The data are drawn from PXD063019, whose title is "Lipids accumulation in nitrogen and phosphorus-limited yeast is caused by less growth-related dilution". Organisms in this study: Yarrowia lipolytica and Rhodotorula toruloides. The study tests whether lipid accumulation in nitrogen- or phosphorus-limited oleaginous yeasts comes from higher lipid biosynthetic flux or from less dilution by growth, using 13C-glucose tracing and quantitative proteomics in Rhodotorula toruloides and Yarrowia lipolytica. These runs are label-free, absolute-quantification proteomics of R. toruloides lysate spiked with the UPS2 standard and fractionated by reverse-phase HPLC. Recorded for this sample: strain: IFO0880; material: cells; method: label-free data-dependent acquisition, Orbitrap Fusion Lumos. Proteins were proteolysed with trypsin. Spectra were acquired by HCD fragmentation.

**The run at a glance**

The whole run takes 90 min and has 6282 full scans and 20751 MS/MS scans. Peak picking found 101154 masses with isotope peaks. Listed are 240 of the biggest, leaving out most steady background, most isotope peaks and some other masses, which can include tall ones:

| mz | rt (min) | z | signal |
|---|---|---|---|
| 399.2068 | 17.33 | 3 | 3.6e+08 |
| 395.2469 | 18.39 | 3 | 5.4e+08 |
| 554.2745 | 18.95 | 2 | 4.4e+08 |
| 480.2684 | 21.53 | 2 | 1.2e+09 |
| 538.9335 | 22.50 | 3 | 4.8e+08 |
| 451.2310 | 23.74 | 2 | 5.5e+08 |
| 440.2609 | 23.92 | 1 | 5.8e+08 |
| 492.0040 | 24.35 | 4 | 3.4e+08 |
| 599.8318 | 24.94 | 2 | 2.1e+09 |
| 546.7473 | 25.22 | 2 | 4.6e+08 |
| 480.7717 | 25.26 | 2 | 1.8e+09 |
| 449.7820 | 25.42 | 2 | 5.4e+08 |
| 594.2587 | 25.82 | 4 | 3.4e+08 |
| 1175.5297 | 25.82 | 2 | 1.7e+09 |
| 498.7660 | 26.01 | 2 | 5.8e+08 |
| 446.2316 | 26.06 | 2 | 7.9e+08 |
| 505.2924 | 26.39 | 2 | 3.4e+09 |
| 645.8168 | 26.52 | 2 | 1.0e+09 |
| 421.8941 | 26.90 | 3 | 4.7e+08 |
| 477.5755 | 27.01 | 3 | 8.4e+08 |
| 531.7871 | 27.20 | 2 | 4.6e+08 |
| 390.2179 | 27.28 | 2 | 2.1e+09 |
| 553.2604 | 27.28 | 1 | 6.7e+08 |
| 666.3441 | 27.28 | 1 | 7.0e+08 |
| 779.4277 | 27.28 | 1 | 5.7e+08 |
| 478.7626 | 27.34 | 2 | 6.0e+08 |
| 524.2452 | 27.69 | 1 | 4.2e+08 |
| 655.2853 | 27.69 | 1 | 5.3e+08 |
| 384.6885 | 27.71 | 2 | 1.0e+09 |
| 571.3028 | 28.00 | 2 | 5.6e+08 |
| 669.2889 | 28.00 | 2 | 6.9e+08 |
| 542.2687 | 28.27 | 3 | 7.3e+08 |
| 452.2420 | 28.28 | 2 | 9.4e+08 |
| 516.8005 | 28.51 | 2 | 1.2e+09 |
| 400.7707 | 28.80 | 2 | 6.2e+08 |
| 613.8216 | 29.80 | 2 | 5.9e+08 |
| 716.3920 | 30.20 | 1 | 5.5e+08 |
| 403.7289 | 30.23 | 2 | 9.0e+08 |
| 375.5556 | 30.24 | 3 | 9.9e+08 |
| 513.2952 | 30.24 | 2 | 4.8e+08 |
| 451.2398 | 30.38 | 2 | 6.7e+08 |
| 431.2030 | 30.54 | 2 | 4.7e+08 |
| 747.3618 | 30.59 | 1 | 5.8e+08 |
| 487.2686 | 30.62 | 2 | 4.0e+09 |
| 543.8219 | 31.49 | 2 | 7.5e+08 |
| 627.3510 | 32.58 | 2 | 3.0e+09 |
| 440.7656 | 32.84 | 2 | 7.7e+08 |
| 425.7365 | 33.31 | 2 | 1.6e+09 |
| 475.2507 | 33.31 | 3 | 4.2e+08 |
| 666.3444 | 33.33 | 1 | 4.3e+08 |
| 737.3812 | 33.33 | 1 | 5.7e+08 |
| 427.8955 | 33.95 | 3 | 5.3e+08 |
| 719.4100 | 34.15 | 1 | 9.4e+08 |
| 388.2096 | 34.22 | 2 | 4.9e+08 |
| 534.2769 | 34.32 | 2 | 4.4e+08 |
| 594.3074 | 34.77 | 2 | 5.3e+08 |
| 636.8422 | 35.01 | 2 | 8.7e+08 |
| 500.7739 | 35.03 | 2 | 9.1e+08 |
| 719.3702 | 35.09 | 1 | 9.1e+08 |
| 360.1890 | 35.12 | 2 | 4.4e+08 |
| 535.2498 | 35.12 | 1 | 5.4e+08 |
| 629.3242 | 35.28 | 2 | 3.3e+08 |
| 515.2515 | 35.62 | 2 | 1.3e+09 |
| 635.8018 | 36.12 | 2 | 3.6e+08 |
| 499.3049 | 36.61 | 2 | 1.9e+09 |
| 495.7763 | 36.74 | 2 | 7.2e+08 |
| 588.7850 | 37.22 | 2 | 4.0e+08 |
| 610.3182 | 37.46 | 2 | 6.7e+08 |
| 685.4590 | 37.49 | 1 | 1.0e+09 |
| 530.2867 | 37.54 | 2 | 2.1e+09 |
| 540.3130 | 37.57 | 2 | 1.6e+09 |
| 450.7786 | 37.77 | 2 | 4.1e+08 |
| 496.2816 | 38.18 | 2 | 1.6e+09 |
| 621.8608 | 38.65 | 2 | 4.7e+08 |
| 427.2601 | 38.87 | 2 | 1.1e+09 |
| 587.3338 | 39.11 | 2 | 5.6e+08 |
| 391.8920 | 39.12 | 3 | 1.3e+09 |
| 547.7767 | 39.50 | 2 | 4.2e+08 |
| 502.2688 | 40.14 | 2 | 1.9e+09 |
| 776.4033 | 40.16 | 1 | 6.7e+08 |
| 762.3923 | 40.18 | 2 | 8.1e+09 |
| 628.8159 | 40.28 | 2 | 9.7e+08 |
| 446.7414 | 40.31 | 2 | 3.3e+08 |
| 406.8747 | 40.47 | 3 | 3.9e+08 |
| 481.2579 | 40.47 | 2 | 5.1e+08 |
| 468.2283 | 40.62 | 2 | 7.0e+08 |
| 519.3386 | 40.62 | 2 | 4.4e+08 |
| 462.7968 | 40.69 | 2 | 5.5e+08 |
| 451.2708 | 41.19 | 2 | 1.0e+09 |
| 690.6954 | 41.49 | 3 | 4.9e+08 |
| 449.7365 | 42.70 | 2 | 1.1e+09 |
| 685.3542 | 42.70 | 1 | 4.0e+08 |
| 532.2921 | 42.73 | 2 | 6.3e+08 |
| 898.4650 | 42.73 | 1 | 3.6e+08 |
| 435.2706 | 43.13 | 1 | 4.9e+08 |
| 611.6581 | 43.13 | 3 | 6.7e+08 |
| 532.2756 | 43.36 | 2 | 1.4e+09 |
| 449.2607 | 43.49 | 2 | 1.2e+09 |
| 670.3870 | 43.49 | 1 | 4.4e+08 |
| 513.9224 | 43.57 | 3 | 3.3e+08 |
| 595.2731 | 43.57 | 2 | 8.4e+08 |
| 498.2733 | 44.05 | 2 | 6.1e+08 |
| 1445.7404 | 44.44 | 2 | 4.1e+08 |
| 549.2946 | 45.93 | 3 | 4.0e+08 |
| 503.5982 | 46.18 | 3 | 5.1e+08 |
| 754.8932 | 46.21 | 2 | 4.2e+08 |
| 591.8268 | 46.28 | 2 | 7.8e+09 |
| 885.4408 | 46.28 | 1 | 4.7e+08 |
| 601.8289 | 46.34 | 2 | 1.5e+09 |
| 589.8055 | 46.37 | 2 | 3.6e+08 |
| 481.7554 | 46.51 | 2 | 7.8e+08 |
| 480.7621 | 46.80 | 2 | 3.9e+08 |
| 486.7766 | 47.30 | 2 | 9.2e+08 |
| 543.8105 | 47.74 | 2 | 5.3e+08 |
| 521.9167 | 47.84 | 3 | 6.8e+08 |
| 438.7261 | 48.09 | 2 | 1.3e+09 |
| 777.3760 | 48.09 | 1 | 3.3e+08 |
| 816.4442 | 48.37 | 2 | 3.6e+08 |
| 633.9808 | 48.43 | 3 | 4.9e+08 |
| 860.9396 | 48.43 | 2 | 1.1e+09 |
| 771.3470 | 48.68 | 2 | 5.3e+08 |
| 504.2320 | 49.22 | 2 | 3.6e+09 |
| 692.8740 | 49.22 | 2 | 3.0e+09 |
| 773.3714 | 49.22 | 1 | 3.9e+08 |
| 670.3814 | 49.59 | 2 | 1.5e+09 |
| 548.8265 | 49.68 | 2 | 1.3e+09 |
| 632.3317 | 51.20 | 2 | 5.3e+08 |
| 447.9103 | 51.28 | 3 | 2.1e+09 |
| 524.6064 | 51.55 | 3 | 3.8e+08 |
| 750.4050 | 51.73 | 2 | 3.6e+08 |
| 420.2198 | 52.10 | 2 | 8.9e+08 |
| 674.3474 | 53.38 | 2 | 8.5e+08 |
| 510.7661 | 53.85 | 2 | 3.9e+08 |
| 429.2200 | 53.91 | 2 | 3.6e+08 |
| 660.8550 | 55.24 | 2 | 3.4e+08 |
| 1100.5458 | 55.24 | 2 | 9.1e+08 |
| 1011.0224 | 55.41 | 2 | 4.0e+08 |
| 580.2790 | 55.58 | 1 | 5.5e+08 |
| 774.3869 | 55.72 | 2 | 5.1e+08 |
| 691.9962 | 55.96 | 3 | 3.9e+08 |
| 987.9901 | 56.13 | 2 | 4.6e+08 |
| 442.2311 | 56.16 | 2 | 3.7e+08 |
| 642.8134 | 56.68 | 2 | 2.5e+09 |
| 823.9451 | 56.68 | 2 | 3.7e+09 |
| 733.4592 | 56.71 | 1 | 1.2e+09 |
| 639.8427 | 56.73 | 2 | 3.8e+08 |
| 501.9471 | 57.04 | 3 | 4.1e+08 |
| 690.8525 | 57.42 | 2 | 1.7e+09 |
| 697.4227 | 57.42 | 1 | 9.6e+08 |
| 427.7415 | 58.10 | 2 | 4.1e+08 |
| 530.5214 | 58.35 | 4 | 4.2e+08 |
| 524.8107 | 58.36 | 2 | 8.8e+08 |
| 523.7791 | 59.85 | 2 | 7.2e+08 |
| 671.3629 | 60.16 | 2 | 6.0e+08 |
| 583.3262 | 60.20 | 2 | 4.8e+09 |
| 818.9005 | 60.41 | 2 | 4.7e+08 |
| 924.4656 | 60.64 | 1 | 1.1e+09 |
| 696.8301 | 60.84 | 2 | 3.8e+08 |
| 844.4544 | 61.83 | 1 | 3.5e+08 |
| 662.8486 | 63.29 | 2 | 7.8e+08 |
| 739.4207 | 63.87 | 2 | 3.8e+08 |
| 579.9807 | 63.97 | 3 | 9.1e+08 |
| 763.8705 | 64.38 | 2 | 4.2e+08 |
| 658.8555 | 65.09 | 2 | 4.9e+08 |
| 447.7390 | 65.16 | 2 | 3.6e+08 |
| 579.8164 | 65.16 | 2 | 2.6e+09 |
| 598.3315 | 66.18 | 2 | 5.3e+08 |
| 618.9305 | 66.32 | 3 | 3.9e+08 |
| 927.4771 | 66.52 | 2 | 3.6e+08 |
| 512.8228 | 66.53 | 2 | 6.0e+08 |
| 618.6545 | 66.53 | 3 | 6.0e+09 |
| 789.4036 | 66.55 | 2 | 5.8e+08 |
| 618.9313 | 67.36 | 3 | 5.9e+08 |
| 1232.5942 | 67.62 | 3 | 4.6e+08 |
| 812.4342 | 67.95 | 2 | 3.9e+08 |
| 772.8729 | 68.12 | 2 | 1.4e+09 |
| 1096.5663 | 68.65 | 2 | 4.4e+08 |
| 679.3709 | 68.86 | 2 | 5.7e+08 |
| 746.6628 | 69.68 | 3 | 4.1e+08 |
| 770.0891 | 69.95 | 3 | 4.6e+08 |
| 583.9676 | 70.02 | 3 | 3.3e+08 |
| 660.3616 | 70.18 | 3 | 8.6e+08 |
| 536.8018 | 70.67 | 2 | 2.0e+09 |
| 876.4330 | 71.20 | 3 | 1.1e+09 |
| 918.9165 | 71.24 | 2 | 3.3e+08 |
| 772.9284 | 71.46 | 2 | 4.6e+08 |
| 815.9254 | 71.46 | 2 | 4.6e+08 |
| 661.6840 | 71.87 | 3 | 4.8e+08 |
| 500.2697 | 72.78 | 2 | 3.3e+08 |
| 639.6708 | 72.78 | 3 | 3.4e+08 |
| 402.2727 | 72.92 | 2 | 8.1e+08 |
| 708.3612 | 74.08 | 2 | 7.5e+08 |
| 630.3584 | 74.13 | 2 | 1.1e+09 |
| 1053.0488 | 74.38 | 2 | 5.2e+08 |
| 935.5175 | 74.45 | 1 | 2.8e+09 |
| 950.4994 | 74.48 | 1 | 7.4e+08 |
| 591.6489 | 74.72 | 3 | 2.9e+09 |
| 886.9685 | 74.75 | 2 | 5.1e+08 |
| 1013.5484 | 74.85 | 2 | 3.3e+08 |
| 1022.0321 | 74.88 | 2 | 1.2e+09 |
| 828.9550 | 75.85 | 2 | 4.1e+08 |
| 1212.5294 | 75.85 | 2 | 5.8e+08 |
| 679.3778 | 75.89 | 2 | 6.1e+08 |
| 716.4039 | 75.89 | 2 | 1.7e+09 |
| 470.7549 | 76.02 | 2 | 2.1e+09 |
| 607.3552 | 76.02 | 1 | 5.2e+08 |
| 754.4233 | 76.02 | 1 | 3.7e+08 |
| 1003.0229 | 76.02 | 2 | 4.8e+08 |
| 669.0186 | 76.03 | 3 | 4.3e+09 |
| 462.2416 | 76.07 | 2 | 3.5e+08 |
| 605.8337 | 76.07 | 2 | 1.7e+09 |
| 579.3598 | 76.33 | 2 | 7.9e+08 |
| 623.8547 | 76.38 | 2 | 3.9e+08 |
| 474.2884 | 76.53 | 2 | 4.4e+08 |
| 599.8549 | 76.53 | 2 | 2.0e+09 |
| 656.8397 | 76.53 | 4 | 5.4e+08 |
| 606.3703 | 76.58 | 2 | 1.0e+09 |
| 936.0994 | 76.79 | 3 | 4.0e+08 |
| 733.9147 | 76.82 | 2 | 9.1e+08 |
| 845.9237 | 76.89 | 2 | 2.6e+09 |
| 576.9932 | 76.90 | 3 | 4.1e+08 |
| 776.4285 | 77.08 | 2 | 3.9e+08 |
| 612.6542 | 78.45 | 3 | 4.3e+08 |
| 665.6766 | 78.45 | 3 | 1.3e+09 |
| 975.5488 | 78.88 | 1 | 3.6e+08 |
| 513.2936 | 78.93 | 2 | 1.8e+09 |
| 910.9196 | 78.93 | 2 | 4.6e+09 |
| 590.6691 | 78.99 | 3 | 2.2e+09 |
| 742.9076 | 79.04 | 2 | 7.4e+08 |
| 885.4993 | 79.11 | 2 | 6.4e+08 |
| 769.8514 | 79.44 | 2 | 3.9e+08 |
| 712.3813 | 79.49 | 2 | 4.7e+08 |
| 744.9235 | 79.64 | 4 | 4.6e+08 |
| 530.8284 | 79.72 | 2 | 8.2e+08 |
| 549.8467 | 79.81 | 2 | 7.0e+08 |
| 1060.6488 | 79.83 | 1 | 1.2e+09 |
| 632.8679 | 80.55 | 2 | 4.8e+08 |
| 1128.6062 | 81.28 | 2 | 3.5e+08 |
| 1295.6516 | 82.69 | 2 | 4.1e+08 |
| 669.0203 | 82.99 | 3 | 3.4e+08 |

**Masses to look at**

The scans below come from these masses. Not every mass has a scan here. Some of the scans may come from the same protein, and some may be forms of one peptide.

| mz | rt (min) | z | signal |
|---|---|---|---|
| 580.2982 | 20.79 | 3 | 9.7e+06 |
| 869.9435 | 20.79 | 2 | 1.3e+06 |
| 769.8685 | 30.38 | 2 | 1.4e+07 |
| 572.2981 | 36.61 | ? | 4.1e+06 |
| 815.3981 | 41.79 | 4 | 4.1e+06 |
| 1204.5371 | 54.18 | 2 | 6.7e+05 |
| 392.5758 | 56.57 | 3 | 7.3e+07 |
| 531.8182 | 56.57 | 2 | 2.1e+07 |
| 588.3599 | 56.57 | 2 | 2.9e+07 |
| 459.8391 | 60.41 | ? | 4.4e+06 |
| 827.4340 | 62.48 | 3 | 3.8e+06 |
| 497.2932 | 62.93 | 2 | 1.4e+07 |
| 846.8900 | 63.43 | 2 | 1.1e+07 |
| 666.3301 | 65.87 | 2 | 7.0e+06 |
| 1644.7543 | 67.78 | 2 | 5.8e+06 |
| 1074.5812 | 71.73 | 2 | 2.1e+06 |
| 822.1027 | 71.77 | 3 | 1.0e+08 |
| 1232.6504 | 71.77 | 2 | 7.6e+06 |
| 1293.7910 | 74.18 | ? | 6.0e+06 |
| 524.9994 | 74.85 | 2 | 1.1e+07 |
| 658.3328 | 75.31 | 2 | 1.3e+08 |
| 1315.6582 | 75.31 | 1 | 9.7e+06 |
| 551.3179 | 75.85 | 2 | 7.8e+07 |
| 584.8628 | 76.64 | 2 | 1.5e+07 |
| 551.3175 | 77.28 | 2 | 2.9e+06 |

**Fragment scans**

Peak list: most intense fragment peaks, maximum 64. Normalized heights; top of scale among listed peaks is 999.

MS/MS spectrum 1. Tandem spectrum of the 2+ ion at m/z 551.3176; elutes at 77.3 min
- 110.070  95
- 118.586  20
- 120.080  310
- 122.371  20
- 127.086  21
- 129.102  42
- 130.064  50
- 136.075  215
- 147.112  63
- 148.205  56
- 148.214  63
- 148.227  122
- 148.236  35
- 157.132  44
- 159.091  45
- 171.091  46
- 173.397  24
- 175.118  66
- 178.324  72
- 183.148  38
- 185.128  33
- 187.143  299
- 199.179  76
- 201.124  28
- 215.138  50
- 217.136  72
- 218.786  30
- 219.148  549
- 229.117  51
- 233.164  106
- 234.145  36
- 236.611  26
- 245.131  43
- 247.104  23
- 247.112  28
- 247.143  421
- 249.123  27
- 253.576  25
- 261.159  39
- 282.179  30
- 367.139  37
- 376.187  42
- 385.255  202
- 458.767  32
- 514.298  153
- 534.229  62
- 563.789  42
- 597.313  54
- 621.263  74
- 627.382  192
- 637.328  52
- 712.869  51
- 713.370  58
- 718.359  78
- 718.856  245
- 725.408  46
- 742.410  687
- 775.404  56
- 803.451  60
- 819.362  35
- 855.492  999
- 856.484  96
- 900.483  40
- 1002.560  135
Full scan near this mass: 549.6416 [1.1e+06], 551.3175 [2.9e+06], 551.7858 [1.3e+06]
Assigned peaks: y7 = 855.492, y6 = 742.410, a2 = 219.148, b2 = 247.143, imm F = 120.080, y3 = 385.255, y5 = 627.382, y4 = 514.298, y8 = 1002.560, internal FI-CO = 233.164, y1 = 175.118, internal ID = 229.117, internal FID = 376.187, internal FI = 261.159, internal ID-CO = 201.124
Best match: VFIDLEPLR
Assignment confidence: 0.99

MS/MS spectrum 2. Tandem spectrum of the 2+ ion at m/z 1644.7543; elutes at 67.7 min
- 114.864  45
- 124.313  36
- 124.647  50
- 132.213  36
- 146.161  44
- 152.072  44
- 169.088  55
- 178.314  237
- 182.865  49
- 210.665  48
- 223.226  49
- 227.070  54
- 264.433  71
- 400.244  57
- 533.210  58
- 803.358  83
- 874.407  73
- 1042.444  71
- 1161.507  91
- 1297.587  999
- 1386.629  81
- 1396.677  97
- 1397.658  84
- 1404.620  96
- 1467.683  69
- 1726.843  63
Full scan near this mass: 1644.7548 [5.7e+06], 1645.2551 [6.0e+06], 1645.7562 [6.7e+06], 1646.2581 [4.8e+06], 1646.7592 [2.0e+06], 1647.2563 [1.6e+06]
Assigned peaks: y12 = 1297.587, y13 = 1396.677, b15 = 1404.620, b12 = 1161.507, b8 = 803.358, b15-H2O = 1386.629, b9 = 874.407, y14 = 1467.683, y17 = 1726.843
Best match: DAIDSVAMASEASGVASTSAAVPSASETQSAYEK
Assignment confidence: 0.60
Alternatives: something unlisted, probability 0.40

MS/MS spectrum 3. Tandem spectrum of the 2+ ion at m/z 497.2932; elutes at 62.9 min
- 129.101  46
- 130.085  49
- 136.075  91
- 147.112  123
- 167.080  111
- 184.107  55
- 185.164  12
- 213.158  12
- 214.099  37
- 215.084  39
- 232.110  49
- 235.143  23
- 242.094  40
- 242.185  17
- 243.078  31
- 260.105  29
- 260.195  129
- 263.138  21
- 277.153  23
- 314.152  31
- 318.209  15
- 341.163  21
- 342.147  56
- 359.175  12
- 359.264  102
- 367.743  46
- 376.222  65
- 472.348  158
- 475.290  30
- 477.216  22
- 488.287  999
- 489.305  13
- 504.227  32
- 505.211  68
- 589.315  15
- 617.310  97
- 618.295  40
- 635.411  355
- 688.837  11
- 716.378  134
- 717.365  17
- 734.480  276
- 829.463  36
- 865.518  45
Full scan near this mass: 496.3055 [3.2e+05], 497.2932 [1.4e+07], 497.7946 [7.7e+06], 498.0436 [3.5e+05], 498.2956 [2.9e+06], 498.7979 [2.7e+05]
Assigned peaks: parent-H2O^2+ = 488.287, y5 = 635.411, y6 = 734.480, y4 = 472.348, b6-H2O = 716.378, y2 = 260.195, y1 = 147.112, y3 = 359.264, b5-H2O = 617.310, imm Y = 136.075, b4-NH3 = 505.211, internal VYL = 376.222, b3-NH3 = 342.147, a2 = 232.110, y1-NH3 = 130.085, y6^2+ = 367.743, y1-H2O = 129.101, y7 = 865.518, b2-H2O = 242.094, b5-NH3 = 618.295, b7-H2O = 829.463, b4-H2O = 504.227, b2-NH3 = 243.078, internal VYLV = 475.290, b2 = 260.105, internal VY-CO = 235.143, internal YL = 277.153, internal VY = 263.138, b3-H2O = 341.163, y2-H2O = 242.185, b6-NH3 = 717.365, y5^2+ = 318.209, internal YLVI = 489.305, b3 = 359.175, internal LV = 213.158, internal LV-CO = 185.164
Best match: QMVYLVIK
Assignment confidence: 0.99

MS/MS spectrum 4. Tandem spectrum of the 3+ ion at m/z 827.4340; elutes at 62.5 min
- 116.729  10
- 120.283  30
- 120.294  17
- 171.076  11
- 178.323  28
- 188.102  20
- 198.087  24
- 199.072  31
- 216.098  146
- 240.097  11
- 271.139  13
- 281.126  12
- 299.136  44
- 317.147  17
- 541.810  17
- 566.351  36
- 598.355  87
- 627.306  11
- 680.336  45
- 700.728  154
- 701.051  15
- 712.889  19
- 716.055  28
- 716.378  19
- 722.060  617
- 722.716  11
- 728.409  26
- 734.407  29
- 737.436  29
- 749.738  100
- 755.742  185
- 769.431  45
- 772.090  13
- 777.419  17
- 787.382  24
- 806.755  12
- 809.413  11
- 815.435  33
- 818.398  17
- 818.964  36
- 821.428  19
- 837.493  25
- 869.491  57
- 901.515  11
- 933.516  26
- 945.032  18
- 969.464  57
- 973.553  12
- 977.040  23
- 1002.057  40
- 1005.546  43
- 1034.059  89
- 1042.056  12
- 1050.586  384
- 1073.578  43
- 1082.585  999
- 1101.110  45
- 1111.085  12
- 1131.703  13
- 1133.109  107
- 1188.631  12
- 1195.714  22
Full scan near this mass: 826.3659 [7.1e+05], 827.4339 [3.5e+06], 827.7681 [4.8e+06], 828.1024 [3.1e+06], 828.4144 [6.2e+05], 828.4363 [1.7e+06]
Assigned peaks: y20^2+ = 1082.585, y20^3+ = 722.060, y20-CH4SO^2+ = 1050.586, y21^3+ = 755.742, b2 = 216.098, y21^2+ = 1133.109, y19^2+ = 1034.059, y10^2+ = 598.355, y15^2+ = 869.491, y13^2+ = 769.431, y21-CH4SO^2+ = 1101.110, b3-H2O = 299.136, y18^2+ = 1005.546, y20-H2O^2+ = 1073.578, y19-CH4SO^2+ = 1002.057, y14^2+ = 818.964, y10-CH4SO^2+ = 566.351, b2-NH3 = 199.072, y13-CH4SO^2+ = 737.436, y16^2+ = 933.516, y15-CH4SO^2+ = 837.493, b2-H2O = 198.087, y17^2+ = 977.040, a2 = 188.102, y12^2+ = 712.889, parent-H2O^3+ = 821.428, y17-CH4SO^2+ = 945.032, b3 = 317.147, y9^2+ = 541.810, y10-CH4SO = 1131.703, y18-CH4SO^2+ = 973.553, y16-CH4SO^2+ = 901.515
Best match: NTTPGGSQTVINDIPM(+15.99)RPLPLSR
Assignment confidence: 0.99

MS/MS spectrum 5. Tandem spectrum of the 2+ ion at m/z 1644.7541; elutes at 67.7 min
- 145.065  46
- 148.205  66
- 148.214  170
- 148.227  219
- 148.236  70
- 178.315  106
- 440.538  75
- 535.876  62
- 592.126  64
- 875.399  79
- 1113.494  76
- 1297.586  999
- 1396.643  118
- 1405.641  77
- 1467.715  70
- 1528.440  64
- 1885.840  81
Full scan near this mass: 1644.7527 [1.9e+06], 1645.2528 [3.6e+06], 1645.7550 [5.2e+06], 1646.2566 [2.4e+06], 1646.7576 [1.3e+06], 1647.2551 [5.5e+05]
Assigned peaks: y12 = 1297.586, y13 = 1396.643, y10 = 1113.494, y14 = 1467.715
Best match: DAIDSVAMASEASGVASTSAAVPSASETQSAYEK
Assignment confidence: 0.60
Alternatives: something unlisted, probability 0.40

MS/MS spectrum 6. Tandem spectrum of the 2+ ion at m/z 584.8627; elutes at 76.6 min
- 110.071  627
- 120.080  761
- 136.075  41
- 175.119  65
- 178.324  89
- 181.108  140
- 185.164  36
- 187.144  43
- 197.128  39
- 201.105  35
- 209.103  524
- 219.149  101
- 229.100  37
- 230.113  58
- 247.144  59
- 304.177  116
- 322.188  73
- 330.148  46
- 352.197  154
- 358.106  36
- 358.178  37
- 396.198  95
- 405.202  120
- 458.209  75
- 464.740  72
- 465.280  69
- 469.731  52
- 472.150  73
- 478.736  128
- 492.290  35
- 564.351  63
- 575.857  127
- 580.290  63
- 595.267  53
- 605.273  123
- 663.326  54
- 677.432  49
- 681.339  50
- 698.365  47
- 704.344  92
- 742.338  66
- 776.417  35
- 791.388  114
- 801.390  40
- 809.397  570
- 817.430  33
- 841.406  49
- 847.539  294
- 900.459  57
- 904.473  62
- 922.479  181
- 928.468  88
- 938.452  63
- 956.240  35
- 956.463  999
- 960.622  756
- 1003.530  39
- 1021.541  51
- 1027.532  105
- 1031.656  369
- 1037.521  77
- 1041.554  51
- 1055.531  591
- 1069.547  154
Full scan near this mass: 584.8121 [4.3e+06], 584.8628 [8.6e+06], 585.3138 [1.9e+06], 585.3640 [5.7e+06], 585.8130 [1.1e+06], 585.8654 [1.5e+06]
Assigned peaks: y8 = 960.622, imm H = 110.071, b2 = 209.103, y9 = 1031.656, y7 = 847.539, a2 = 181.108, parent-H2O^2+ = 575.857, b3-H2O = 304.177, b3 = 322.188, y1 = 175.119, y4 = 564.351, y5 = 677.432, imm Y = 136.075, b5 = 492.290
Best match: HALGLLYLIR
Assignment confidence: 0.99

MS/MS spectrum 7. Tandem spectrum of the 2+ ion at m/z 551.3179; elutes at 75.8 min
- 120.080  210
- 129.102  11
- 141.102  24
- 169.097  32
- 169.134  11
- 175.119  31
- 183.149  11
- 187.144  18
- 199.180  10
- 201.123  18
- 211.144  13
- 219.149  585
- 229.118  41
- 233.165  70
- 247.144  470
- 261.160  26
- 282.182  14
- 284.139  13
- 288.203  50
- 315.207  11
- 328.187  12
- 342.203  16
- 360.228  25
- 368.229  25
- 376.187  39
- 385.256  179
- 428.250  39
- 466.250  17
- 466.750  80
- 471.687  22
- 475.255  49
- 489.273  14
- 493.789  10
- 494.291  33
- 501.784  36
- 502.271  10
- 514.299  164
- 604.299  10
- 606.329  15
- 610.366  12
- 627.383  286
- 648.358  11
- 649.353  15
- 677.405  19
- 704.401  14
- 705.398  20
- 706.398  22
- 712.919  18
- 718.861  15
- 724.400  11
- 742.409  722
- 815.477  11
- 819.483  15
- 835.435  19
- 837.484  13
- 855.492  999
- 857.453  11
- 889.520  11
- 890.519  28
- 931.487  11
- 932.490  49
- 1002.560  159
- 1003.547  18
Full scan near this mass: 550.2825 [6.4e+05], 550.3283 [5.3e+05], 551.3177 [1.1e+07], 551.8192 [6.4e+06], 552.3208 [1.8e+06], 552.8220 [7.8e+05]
Same precursor as scan 1, but 2 min earlier. Shared peaks include that scan's b2, y1, y3, y4, y5, y6, y7 and y8.
Assigned peaks: y7 = 855.492, y6 = 742.409, a2 = 219.149, b2 = 247.144, y5 = 627.383, imm F = 120.080, y3 = 385.256, y4 = 514.299, y8 = 1002.560, internal FI-CO = 233.165, y2 = 288.203, b4 = 475.255, internal ID = 229.118, internal FID = 376.187, y7^2+ = 428.250, y8^2+ = 501.784, y1 = 175.119, internal FI = 261.160, y3-NH3 = 368.229, b3 = 360.228, internal ID-CO = 201.123, internal IDL = 342.203, internal FIDL = 489.273, y7-H2O = 837.484, internal PL = 211.144, internal PL-CO = 183.149, y6-H2O = 724.400
Best match: VFIDLEPLR
Assignment confidence: 0.99

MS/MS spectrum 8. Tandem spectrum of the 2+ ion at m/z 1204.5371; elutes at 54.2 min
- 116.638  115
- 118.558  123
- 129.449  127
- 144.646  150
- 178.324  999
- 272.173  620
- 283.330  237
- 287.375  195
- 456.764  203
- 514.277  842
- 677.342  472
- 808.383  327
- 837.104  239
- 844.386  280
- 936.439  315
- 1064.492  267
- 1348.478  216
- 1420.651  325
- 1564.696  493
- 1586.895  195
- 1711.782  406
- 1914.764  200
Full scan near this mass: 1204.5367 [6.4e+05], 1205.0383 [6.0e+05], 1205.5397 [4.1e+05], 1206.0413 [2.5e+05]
Assigned peaks: y5 = 514.277, y2 = 272.173, y15 = 1564.696, y6 = 677.342, y16 = 1711.782, y7 = 808.383, y13 = 1420.651, y8 = 936.439, b8 = 844.386, y9 = 1064.492
Best match: (-17.03)-QALESGQFGSGGNQQQMYGGQPR
Assignment confidence: 0.90

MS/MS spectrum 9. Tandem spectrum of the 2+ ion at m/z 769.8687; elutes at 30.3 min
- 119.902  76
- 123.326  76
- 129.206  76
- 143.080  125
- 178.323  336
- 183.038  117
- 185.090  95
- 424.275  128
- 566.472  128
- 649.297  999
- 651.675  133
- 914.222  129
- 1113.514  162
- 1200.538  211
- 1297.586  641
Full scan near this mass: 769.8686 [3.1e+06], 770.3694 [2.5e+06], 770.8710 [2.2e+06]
Assigned peaks: y12^2+ = 649.297, y12 = 1297.586, y11 = 1200.538, y10 = 1113.514, b2 = 143.080, internal PS = 185.090
Best match: AAVPSASETQSAYEK
Assignment confidence: 0.90

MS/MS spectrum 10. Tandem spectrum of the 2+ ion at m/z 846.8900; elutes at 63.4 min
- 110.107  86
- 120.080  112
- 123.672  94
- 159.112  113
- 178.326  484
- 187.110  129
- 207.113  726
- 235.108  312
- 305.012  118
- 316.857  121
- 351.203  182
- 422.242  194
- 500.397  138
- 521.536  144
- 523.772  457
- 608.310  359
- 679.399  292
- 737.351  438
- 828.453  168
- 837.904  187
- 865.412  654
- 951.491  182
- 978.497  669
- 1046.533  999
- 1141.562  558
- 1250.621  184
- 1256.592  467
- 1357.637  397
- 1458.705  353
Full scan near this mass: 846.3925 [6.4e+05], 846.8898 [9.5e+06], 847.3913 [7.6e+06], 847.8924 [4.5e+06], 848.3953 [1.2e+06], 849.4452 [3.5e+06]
Assigned peaks: a2 = 207.113, y9 = 978.497, y8 = 865.412, y10 = 1141.562, y11 = 1256.592, y7 = 737.351, y12 = 1357.637, y6 = 608.310, b2 = 235.108, y4 = 422.242, y3 = 351.203, imm F = 120.080
Best match: SFTTDYLQEGEAGFK
Assignment confidence: 0.99

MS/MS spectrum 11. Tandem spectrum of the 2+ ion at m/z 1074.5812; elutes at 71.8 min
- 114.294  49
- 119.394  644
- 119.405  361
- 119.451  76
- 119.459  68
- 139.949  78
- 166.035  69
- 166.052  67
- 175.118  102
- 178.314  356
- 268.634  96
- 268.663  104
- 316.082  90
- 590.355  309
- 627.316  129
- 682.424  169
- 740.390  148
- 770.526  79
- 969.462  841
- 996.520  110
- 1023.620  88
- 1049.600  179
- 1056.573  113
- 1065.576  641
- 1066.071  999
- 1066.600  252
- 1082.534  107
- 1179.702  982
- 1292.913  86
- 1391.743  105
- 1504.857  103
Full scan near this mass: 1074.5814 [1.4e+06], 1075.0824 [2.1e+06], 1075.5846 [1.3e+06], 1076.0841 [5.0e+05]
Assigned peaks: parent-NH3^2+ = 1066.071, y10 = 1179.702, b10 = 969.462, parent-H2O^2+ = 1065.576, y10^2+ = 590.355, y9-NH3 = 1049.600, y6 = 682.424, b8 = 740.390, b11 = 1082.534, y12-NH3 = 1391.743, y1 = 175.118
Best match: PGGSQTVINDIPMRPLPLSR
Assignment confidence: 0.90

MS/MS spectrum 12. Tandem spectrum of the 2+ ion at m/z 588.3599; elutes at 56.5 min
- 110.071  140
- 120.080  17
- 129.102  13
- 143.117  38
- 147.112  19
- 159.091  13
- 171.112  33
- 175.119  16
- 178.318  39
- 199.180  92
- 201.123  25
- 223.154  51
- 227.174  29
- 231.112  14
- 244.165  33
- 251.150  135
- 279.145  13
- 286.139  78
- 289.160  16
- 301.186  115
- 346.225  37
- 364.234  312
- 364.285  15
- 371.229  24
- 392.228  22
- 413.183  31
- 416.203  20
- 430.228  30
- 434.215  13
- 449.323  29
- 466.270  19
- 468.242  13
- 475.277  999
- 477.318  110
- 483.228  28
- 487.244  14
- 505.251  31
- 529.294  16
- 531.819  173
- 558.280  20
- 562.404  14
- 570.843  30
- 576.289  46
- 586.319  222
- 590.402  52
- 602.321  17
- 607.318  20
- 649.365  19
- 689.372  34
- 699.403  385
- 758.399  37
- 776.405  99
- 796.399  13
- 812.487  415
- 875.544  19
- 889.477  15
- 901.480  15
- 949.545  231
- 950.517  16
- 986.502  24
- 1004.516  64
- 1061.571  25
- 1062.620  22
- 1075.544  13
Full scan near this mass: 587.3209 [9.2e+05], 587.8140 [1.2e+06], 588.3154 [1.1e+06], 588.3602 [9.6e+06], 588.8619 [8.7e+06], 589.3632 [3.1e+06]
Assigned peaks: y9^2+ = 475.277, y8 = 812.487, y7 = 699.403, b3 = 364.234, y9 = 949.545, y6 = 586.319, y10^2+ = 531.819, imm H = 110.071, internal LH = 251.150, y3 = 301.186, b4 = 477.318, a2 = 199.180, internal GVE = 286.139, b5 = 590.402, internal LH-CO = 223.154, internal LG-CO = 143.117, b3-H2O = 346.225, internal LG = 171.112, y2 = 244.165, y4 = 430.228, a4 = 449.323, b2 = 227.174, y10 = 1062.620, y1 = 147.112, y9-H2O^2+ = 466.270, y5 = 529.294, a5 = 562.404, y1-H2O = 129.102
Best match: ILHLLGVEGPK
Assignment confidence: 0.99

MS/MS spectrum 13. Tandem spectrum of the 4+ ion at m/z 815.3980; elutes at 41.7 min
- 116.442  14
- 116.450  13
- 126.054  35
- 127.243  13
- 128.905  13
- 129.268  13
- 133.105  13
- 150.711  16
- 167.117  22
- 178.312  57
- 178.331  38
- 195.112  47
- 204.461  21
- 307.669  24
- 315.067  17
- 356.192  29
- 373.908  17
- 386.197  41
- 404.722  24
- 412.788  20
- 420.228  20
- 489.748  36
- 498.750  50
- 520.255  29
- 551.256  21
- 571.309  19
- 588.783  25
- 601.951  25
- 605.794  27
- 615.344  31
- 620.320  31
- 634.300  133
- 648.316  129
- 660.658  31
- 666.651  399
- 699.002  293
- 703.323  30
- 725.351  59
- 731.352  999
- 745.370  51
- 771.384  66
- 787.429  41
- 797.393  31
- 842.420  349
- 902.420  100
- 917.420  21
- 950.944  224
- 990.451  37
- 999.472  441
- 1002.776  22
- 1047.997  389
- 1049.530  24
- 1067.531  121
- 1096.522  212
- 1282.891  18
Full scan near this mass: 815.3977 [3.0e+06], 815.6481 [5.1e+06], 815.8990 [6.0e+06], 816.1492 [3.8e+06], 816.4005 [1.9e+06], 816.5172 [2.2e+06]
Assigned peaks: y25^3+ = 731.352, y23^2+ = 999.472, y23^3+ = 666.651, y24^2+ = 1047.997, y24^3+ = 699.002, y22^2+ = 950.944, y25^2+ = 1096.522, y22^3+ = 634.300, b11 = 1067.531, y21^2+ = 902.420, internal PP = 195.112, y9 = 787.429, y7 = 615.344, internal PPPPM = 520.255, y14^2+ = 605.794, y21^3+ = 601.951, b11-H2O = 1049.530, internal PP-CO = 167.117
Best match: QPPPPPPPMGAPPPPPGSASGHGHGGDATPAGVGSK
Assignment confidence: 0.90

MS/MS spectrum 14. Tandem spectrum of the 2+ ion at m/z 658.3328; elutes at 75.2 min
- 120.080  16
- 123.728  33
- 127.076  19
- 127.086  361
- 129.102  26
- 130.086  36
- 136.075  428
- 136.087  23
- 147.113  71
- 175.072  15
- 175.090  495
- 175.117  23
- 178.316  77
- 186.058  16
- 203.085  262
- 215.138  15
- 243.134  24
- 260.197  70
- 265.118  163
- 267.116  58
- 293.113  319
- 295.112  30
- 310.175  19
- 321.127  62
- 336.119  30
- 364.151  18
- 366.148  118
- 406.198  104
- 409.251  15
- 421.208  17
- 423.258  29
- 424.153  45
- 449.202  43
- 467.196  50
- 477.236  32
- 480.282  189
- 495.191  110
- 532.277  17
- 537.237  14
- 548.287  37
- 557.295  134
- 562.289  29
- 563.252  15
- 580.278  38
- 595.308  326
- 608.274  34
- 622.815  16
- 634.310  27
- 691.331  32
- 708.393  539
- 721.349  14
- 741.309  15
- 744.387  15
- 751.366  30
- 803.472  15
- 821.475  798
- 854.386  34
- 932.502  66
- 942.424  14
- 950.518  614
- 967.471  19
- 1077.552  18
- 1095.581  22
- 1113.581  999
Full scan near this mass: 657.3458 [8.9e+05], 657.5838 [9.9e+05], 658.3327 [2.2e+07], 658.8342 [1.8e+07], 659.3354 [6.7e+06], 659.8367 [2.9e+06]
Assigned peaks: y9 = 1113.581, y7 = 821.475, y8 = 950.518, y6 = 708.393, a2 = 175.090, imm Y = 136.075, y5 = 595.308, internal YE = 293.113, b2 = 203.085, y4 = 480.282, internal YE-CO = 265.118, y9^2+ = 557.295, b3 = 366.148, b4 = 495.191, internal YEL = 406.198, y1 = 147.113, y2 = 260.197, y8-H2O = 932.502, internal MY-CO = 267.116, a4 = 467.196, internal MYE = 424.153, internal IDGY = 449.202, a5 = 580.278, y9-H2O^2+ = 548.287, y1-NH3 = 130.086, b5 = 608.274, internal MY = 295.112, internal DGY = 336.119, y3 = 423.258, y1-H2O = 129.102, internal EL = 243.134, y9-H2O = 1095.581, y10^2+ = 622.815, y7-H2O = 803.472, internal EL-CO = 215.138, internal MYEL = 537.237
Best match: AMYELIDGYLK
Assignment confidence: 0.99

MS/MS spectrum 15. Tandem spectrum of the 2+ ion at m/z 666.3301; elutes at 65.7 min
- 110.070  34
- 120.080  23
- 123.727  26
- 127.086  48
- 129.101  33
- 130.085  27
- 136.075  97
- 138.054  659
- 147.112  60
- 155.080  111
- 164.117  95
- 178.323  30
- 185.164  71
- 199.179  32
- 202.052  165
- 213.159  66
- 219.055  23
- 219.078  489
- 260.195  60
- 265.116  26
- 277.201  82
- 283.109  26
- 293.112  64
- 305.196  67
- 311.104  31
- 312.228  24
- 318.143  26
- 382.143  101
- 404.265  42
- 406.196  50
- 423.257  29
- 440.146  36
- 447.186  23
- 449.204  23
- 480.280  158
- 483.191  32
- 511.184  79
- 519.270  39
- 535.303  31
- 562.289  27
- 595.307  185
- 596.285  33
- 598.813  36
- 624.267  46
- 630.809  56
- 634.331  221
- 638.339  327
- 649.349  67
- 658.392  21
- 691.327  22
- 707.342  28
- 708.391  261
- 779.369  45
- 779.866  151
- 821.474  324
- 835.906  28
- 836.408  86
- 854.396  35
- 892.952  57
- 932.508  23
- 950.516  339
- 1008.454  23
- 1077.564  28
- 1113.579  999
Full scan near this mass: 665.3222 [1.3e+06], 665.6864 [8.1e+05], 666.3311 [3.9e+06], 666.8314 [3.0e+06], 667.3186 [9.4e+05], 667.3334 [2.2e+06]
Compared with scan 14, this peptide measures about 15.99 Da heavier. Shared peaks include scan 14's y2, y3, y4, y5, y6, y7, y8 and y9. Shifted by that mass, divided by the ion's charge: scan 14's b2 to 219.078, b3 to 382.143, b4 to 511.184, b5 to 624.267, y10^2+ to 630.809.
Assigned peaks: y9 = 1113.579, b2 = 219.078, y8 = 950.516, y7 = 821.474, y6 = 708.391, parent-CH4SO^2+ = 634.331, y5 = 595.307, y4 = 480.280, b2-CH4SO = 155.080, b3 = 382.143, imm Y = 136.075, b4 = 511.184, internal YE = 293.112, y1 = 147.112, y2 = 260.195, y10^2+ = 630.809, internal YEL = 406.196, b5 = 624.267, internal M(+15.99)YE = 440.146, y10-CH4SO^2+ = 598.813, y1-H2O = 129.101, a4 = 483.191, internal M(+15.99)Y = 311.104, y3 = 423.257, y1-NH3 = 130.085, internal M(+15.99)Y-CO = 283.109, b3-CH4SO = 318.143, internal YE-CO = 265.116, y8-H2O = 932.508, b4-CH4SO = 447.186, internal IDGY = 449.204
Best match: AM(+15.99)YELIDGYLK
Assignment confidence: 0.99

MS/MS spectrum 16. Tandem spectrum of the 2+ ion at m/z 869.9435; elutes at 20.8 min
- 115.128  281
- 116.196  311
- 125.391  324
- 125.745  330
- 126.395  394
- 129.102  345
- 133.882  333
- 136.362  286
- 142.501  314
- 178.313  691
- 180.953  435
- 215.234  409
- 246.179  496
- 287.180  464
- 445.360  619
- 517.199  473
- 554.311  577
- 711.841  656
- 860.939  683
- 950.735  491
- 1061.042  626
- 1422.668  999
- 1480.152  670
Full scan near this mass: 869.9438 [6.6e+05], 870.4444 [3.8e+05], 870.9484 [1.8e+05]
Assigned peaks: b16 = 1422.668, parent-H2O^2+ = 860.939, b16^2+ = 711.841, b6 = 554.311, y2 = 246.179, y1-H2O = 129.102
Best match: SAAAPRPANGTNGAADAVK
Assignment confidence: 0.60
Alternatives: something unlisted, probability 0.40

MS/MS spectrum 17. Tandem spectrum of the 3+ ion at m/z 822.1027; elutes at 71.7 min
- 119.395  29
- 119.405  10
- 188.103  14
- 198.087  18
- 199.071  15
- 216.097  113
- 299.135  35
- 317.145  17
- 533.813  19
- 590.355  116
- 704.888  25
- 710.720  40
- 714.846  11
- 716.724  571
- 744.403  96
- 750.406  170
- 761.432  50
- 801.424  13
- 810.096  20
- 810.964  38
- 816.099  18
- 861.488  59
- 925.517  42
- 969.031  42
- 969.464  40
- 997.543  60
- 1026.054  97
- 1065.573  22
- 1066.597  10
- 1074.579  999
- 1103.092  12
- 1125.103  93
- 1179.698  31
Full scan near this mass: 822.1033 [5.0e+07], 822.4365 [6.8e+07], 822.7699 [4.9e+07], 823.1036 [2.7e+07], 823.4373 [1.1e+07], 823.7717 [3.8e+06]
Compared with scan 4, this peptide measures about 15.99 Da lighter. Shared peaks include scan 4's b2 and b3. Moved by the same mass, divided by the ion's charge: scan 4's y9^2+ to 533.813, y10^2+ to 590.355, y12^2+ to 704.888, y13^2+ to 761.432, y14^2+ to 810.964.
Assigned peaks: y20^2+ = 1074.579, y20^3+ = 716.724, y21^3+ = 750.406, y10^2+ = 590.355, b2 = 216.097, y19^2+ = 1026.054, y21^2+ = 1125.103, y18^2+ = 997.543, y15^2+ = 861.488, y13^2+ = 761.432, y17^2+ = 969.031, y16^2+ = 925.517, y14^2+ = 810.964, b3-H2O = 299.135, y10 = 1179.698, y12^2+ = 704.888, y20-H2O^2+ = 1065.573, y9^2+ = 533.813, b2-H2O = 198.087, parent-H2O^3+ = 816.099, b3 = 317.145, b2-NH3 = 199.071, a2 = 188.103
Best match: NTTPGGSQTVINDIPMRPLPLSR
Assignment confidence: 0.99

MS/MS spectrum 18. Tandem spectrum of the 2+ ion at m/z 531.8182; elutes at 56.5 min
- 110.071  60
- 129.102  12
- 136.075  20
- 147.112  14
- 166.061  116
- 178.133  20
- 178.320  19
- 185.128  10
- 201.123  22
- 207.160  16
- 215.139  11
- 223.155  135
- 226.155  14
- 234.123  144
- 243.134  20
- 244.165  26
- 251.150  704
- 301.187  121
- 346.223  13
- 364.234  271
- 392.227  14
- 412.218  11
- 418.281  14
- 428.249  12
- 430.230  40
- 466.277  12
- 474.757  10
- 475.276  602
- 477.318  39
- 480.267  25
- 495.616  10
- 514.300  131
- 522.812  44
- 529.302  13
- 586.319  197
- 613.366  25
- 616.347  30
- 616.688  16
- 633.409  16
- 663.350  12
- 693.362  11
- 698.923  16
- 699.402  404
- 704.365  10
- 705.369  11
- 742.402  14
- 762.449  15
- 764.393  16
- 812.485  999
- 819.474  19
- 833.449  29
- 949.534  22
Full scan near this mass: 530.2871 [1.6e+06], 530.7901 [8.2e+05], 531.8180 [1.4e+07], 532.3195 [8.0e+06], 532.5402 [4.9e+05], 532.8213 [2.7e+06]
Compared with scan 12, this peptide measures about 113.08 Da lighter. The two peak together, so the shorter may have broken off the longer in the ion source. Shared peaks include that scan's y2, y3, y4, y5, y6, y7, y8 and y9^2+. Shifted by that mass: that scan's b3 to 251.150 (b2 here), b4 to 364.234 (b3 here), b5 to 477.318 (b4 here).
Assigned peaks: y8 = 812.485, b2 = 251.150, y9^2+ = 475.276, y7 = 699.402, b3 = 364.234, y6 = 586.319, a2 = 223.155, y3 = 301.187, imm H = 110.071, parent-H2O^2+ = 522.812, y4 = 430.230, b4 = 477.318, y2 = 244.165, b8 = 819.474, b6 = 633.409, b7 = 762.449, y2-H2O = 226.155, y1 = 147.112, y5 = 529.302, b3-H2O = 346.223, y1-H2O = 129.102, y4-H2O = 412.218
Best match: LHLLGVEGPK
Assignment confidence: 0.99

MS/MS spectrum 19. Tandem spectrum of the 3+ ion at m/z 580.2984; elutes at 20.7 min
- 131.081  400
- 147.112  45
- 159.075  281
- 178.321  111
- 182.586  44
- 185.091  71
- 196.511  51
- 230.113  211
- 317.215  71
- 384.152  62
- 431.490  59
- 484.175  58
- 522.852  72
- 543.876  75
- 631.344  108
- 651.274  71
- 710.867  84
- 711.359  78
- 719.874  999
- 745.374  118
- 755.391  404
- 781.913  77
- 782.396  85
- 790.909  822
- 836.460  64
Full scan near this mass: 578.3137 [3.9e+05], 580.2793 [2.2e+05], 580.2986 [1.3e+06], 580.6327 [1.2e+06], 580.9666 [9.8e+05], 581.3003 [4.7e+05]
Assigned peaks: y15^2+ = 719.874, y17^2+ = 790.909, y16^2+ = 755.391, a2 = 131.081, b2 = 159.075, b3 = 230.113, y8 = 745.374, y7 = 631.344, y17-NH3^2+ = 782.396, y15-H2O^2+ = 710.867, y15-NH3^2+ = 711.359, y17-H2O^2+ = 781.913, y3 = 317.215, y1 = 147.112
Best match: SAAAPRPANGTNGAADAVK
Assignment confidence: 0.90

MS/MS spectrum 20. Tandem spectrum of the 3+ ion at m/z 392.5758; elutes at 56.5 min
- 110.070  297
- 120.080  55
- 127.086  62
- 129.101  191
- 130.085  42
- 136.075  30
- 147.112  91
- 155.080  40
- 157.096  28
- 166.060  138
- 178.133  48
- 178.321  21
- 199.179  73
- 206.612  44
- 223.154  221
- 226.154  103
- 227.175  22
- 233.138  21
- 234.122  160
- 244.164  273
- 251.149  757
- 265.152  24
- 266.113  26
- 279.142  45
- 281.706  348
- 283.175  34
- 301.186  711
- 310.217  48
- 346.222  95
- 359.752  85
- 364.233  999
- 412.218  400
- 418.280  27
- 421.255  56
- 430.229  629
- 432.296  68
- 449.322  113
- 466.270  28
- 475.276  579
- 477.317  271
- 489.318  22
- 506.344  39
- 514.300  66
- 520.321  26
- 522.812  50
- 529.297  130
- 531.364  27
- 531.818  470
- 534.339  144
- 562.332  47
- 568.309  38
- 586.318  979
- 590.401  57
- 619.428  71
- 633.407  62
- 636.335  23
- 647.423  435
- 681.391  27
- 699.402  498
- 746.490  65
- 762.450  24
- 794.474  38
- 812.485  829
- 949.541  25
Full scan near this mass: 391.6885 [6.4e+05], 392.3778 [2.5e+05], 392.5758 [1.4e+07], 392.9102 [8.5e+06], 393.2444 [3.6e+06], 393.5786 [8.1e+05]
The same neutral mass as scan 12, in a different charge state and at about the same time. Recurring here: scan 12's y4, y5, y6, y7, y8, y9, y9^2+ and y10^2+.
Assigned peaks: b3 = 364.233, y6 = 586.318, y8 = 812.485, internal LH = 251.149, y3 = 301.186, y4 = 430.229, y9^2+ = 475.276, y7 = 699.402, y10^2+ = 531.818, b6 = 647.423, y4-H2O = 412.218, imm H = 110.070, y2 = 244.164, b4 = 477.317, internal LH-CO = 223.154, y1-H2O = 129.101, y5 = 529.297, a4 = 449.322, y2-H2O = 226.154, b3-H2O = 346.222, y1 = 147.112, a2 = 199.179, a6 = 619.428, b7 = 746.490, internal GP-CO = 127.086, b5 = 590.401, internal HLLG = 421.255, y10-H2O^2+ = 522.812, y4-H2O^2+ = 206.612, y1-NH3 = 130.085, internal GP = 155.080, y6-H2O = 568.309, y8-H2O = 794.474, y3-H2O = 283.175, internal GV = 157.096, y9-H2O^2+ = 466.270, y7-H2O = 681.391, y9 = 949.541, y5^2+ = 265.152, b2 = 227.175
Best match: ILHLLGVEGPK
Assignment confidence: 0.99

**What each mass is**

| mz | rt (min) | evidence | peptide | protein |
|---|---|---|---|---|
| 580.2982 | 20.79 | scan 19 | SAAAPRPANGTNGAADAVK | SART-1 protein (A0A0K3CVB0) |
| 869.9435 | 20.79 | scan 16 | SAAAPRPANGTNGAADAVK (uncertain) | SART-1 protein (A0A0K3CVB0), if the peptide is right |
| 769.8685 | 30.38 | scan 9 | AAVPSASETQSAYEK | Coatomer subunit gamma (A0A0K3CEE4) |
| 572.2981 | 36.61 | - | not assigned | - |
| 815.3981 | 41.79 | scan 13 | QPPPPPPPMGAPPPPPGSASGHGHGGDATPAGVGSK | BY PROTMAP: gi|472580302|gb|EMS18118.1| KH domain protein [Rhodosporidium toruloides NP11] gi|647394248|emb|CDR35476.1| RHTO0S01e00100g1_1 [Rhodosporidium toruloides] (A0A0K3CL08) |
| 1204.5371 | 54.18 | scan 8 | (-17.03)-QALESGQFGSGGNQQQMYGGQPR | BY PROTMAP: gi|472580302|gb|EMS18118.1| KH domain protein [Rhodosporidium toruloides NP11] gi|647394248|emb|CDR35476.1| RHTO0S01e00100g1_1 [Rhodosporidium toruloides] (A0A0K3CL08) |
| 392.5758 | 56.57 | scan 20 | ILHLLGVEGPK | Coatomer subunit gamma (A0A0K3CEE4) |
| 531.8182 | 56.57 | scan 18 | LHLLGVEGPK | Coatomer subunit gamma (A0A0K3CEE4) |
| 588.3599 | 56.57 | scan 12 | ILHLLGVEGPK | Coatomer subunit gamma (A0A0K3CEE4) |
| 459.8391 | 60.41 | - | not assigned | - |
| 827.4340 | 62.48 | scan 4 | NTTPGGSQTVINDIPM(+15.99)RPLPLSR | SART-1 protein (A0A0K3CVB0) |
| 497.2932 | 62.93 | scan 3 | QMVYLVIK | Coatomer subunit gamma (A0A0K3CEE4) |
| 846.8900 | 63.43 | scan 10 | SFTTDYLQEGEAGFK | SART-1 protein (A0A0K3CVB0) |
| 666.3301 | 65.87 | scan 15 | AM(+15.99)YELIDGYLK | Coatomer subunit gamma (A0A0K3CEE4) |
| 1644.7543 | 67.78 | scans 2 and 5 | DAIDSVAMASEASGVASTSAAVPSASETQSAYEK (uncertain) | Coatomer subunit gamma (A0A0K3CEE4), if the peptide is right |
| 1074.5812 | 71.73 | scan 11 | PGGSQTVINDIPMRPLPLSR | SART-1 protein (A0A0K3CVB0) |
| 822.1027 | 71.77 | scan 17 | NTTPGGSQTVINDIPMRPLPLSR | SART-1 protein (A0A0K3CVB0) |
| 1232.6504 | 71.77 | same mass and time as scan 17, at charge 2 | NTTPGGSQTVINDIPMRPLPLSR | SART-1 protein (A0A0K3CVB0) |
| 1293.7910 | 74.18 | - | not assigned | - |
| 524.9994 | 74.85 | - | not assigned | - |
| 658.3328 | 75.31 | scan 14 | AMYELIDGYLK | Coatomer subunit gamma (A0A0K3CEE4) |
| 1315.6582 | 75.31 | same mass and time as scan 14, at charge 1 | AMYELIDGYLK | Coatomer subunit gamma (A0A0K3CEE4) |
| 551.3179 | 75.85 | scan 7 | VFIDLEPLR | BY PROTMAP: gi|472580302|gb|EMS18118.1| KH domain protein [Rhodosporidium toruloides NP11] gi|647394248|emb|CDR35476.1| RHTO0S01e00100g1_1 [Rhodosporidium toruloides] (A0A0K3CL08) |
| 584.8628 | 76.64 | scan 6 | HALGLLYLIR | Coatomer subunit gamma (A0A0K3CEE4) |
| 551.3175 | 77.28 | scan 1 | VFIDLEPLR | BY PROTMAP: gi|472580302|gb|EMS18118.1| KH domain protein [Rhodosporidium toruloides NP11] gi|647394248|emb|CDR35476.1| RHTO0S01e00100g1_1 [Rhodosporidium toruloides] (A0A0K3CL08) |

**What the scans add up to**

- Scans 1, 7, 8 and 13: 3 peptides of BY PROTMAP: gi|472580302|gb|EMS18118.1| KH domain protein [Rhodosporidium toruloides NP11] gi|647394248|emb|CDR35476.1| RHTO0S01e00100g1_1 [Rhodosporidium toruloides] (FGENESH: predicted gene_10.341, A0A0K3CL08). These scans cover residues 65-100, 223-231 and 315-337 of its 475 residues.
- Scans 3, 6, 9, 12, 14, 15, 18 and 20: 6 peptides of Coatomer subunit gamma (FGENESH: predicted gene_5.326, A0A0K3CEE4). These scans cover residues 81-88, 208-217, 267-277, 472-482 and 635-649 of its 910 residues. Scans 2 and 5 may belong here too.
- Scans 4, 10, 11, 17 and 19: 4 peptides of SART-1 protein (FGENESH: predicted gene_16.133, A0A0K3CVB0). These scans cover residues 313-327, 405-423 and 800-822 of its 893 residues. Scan 16 may belong here too.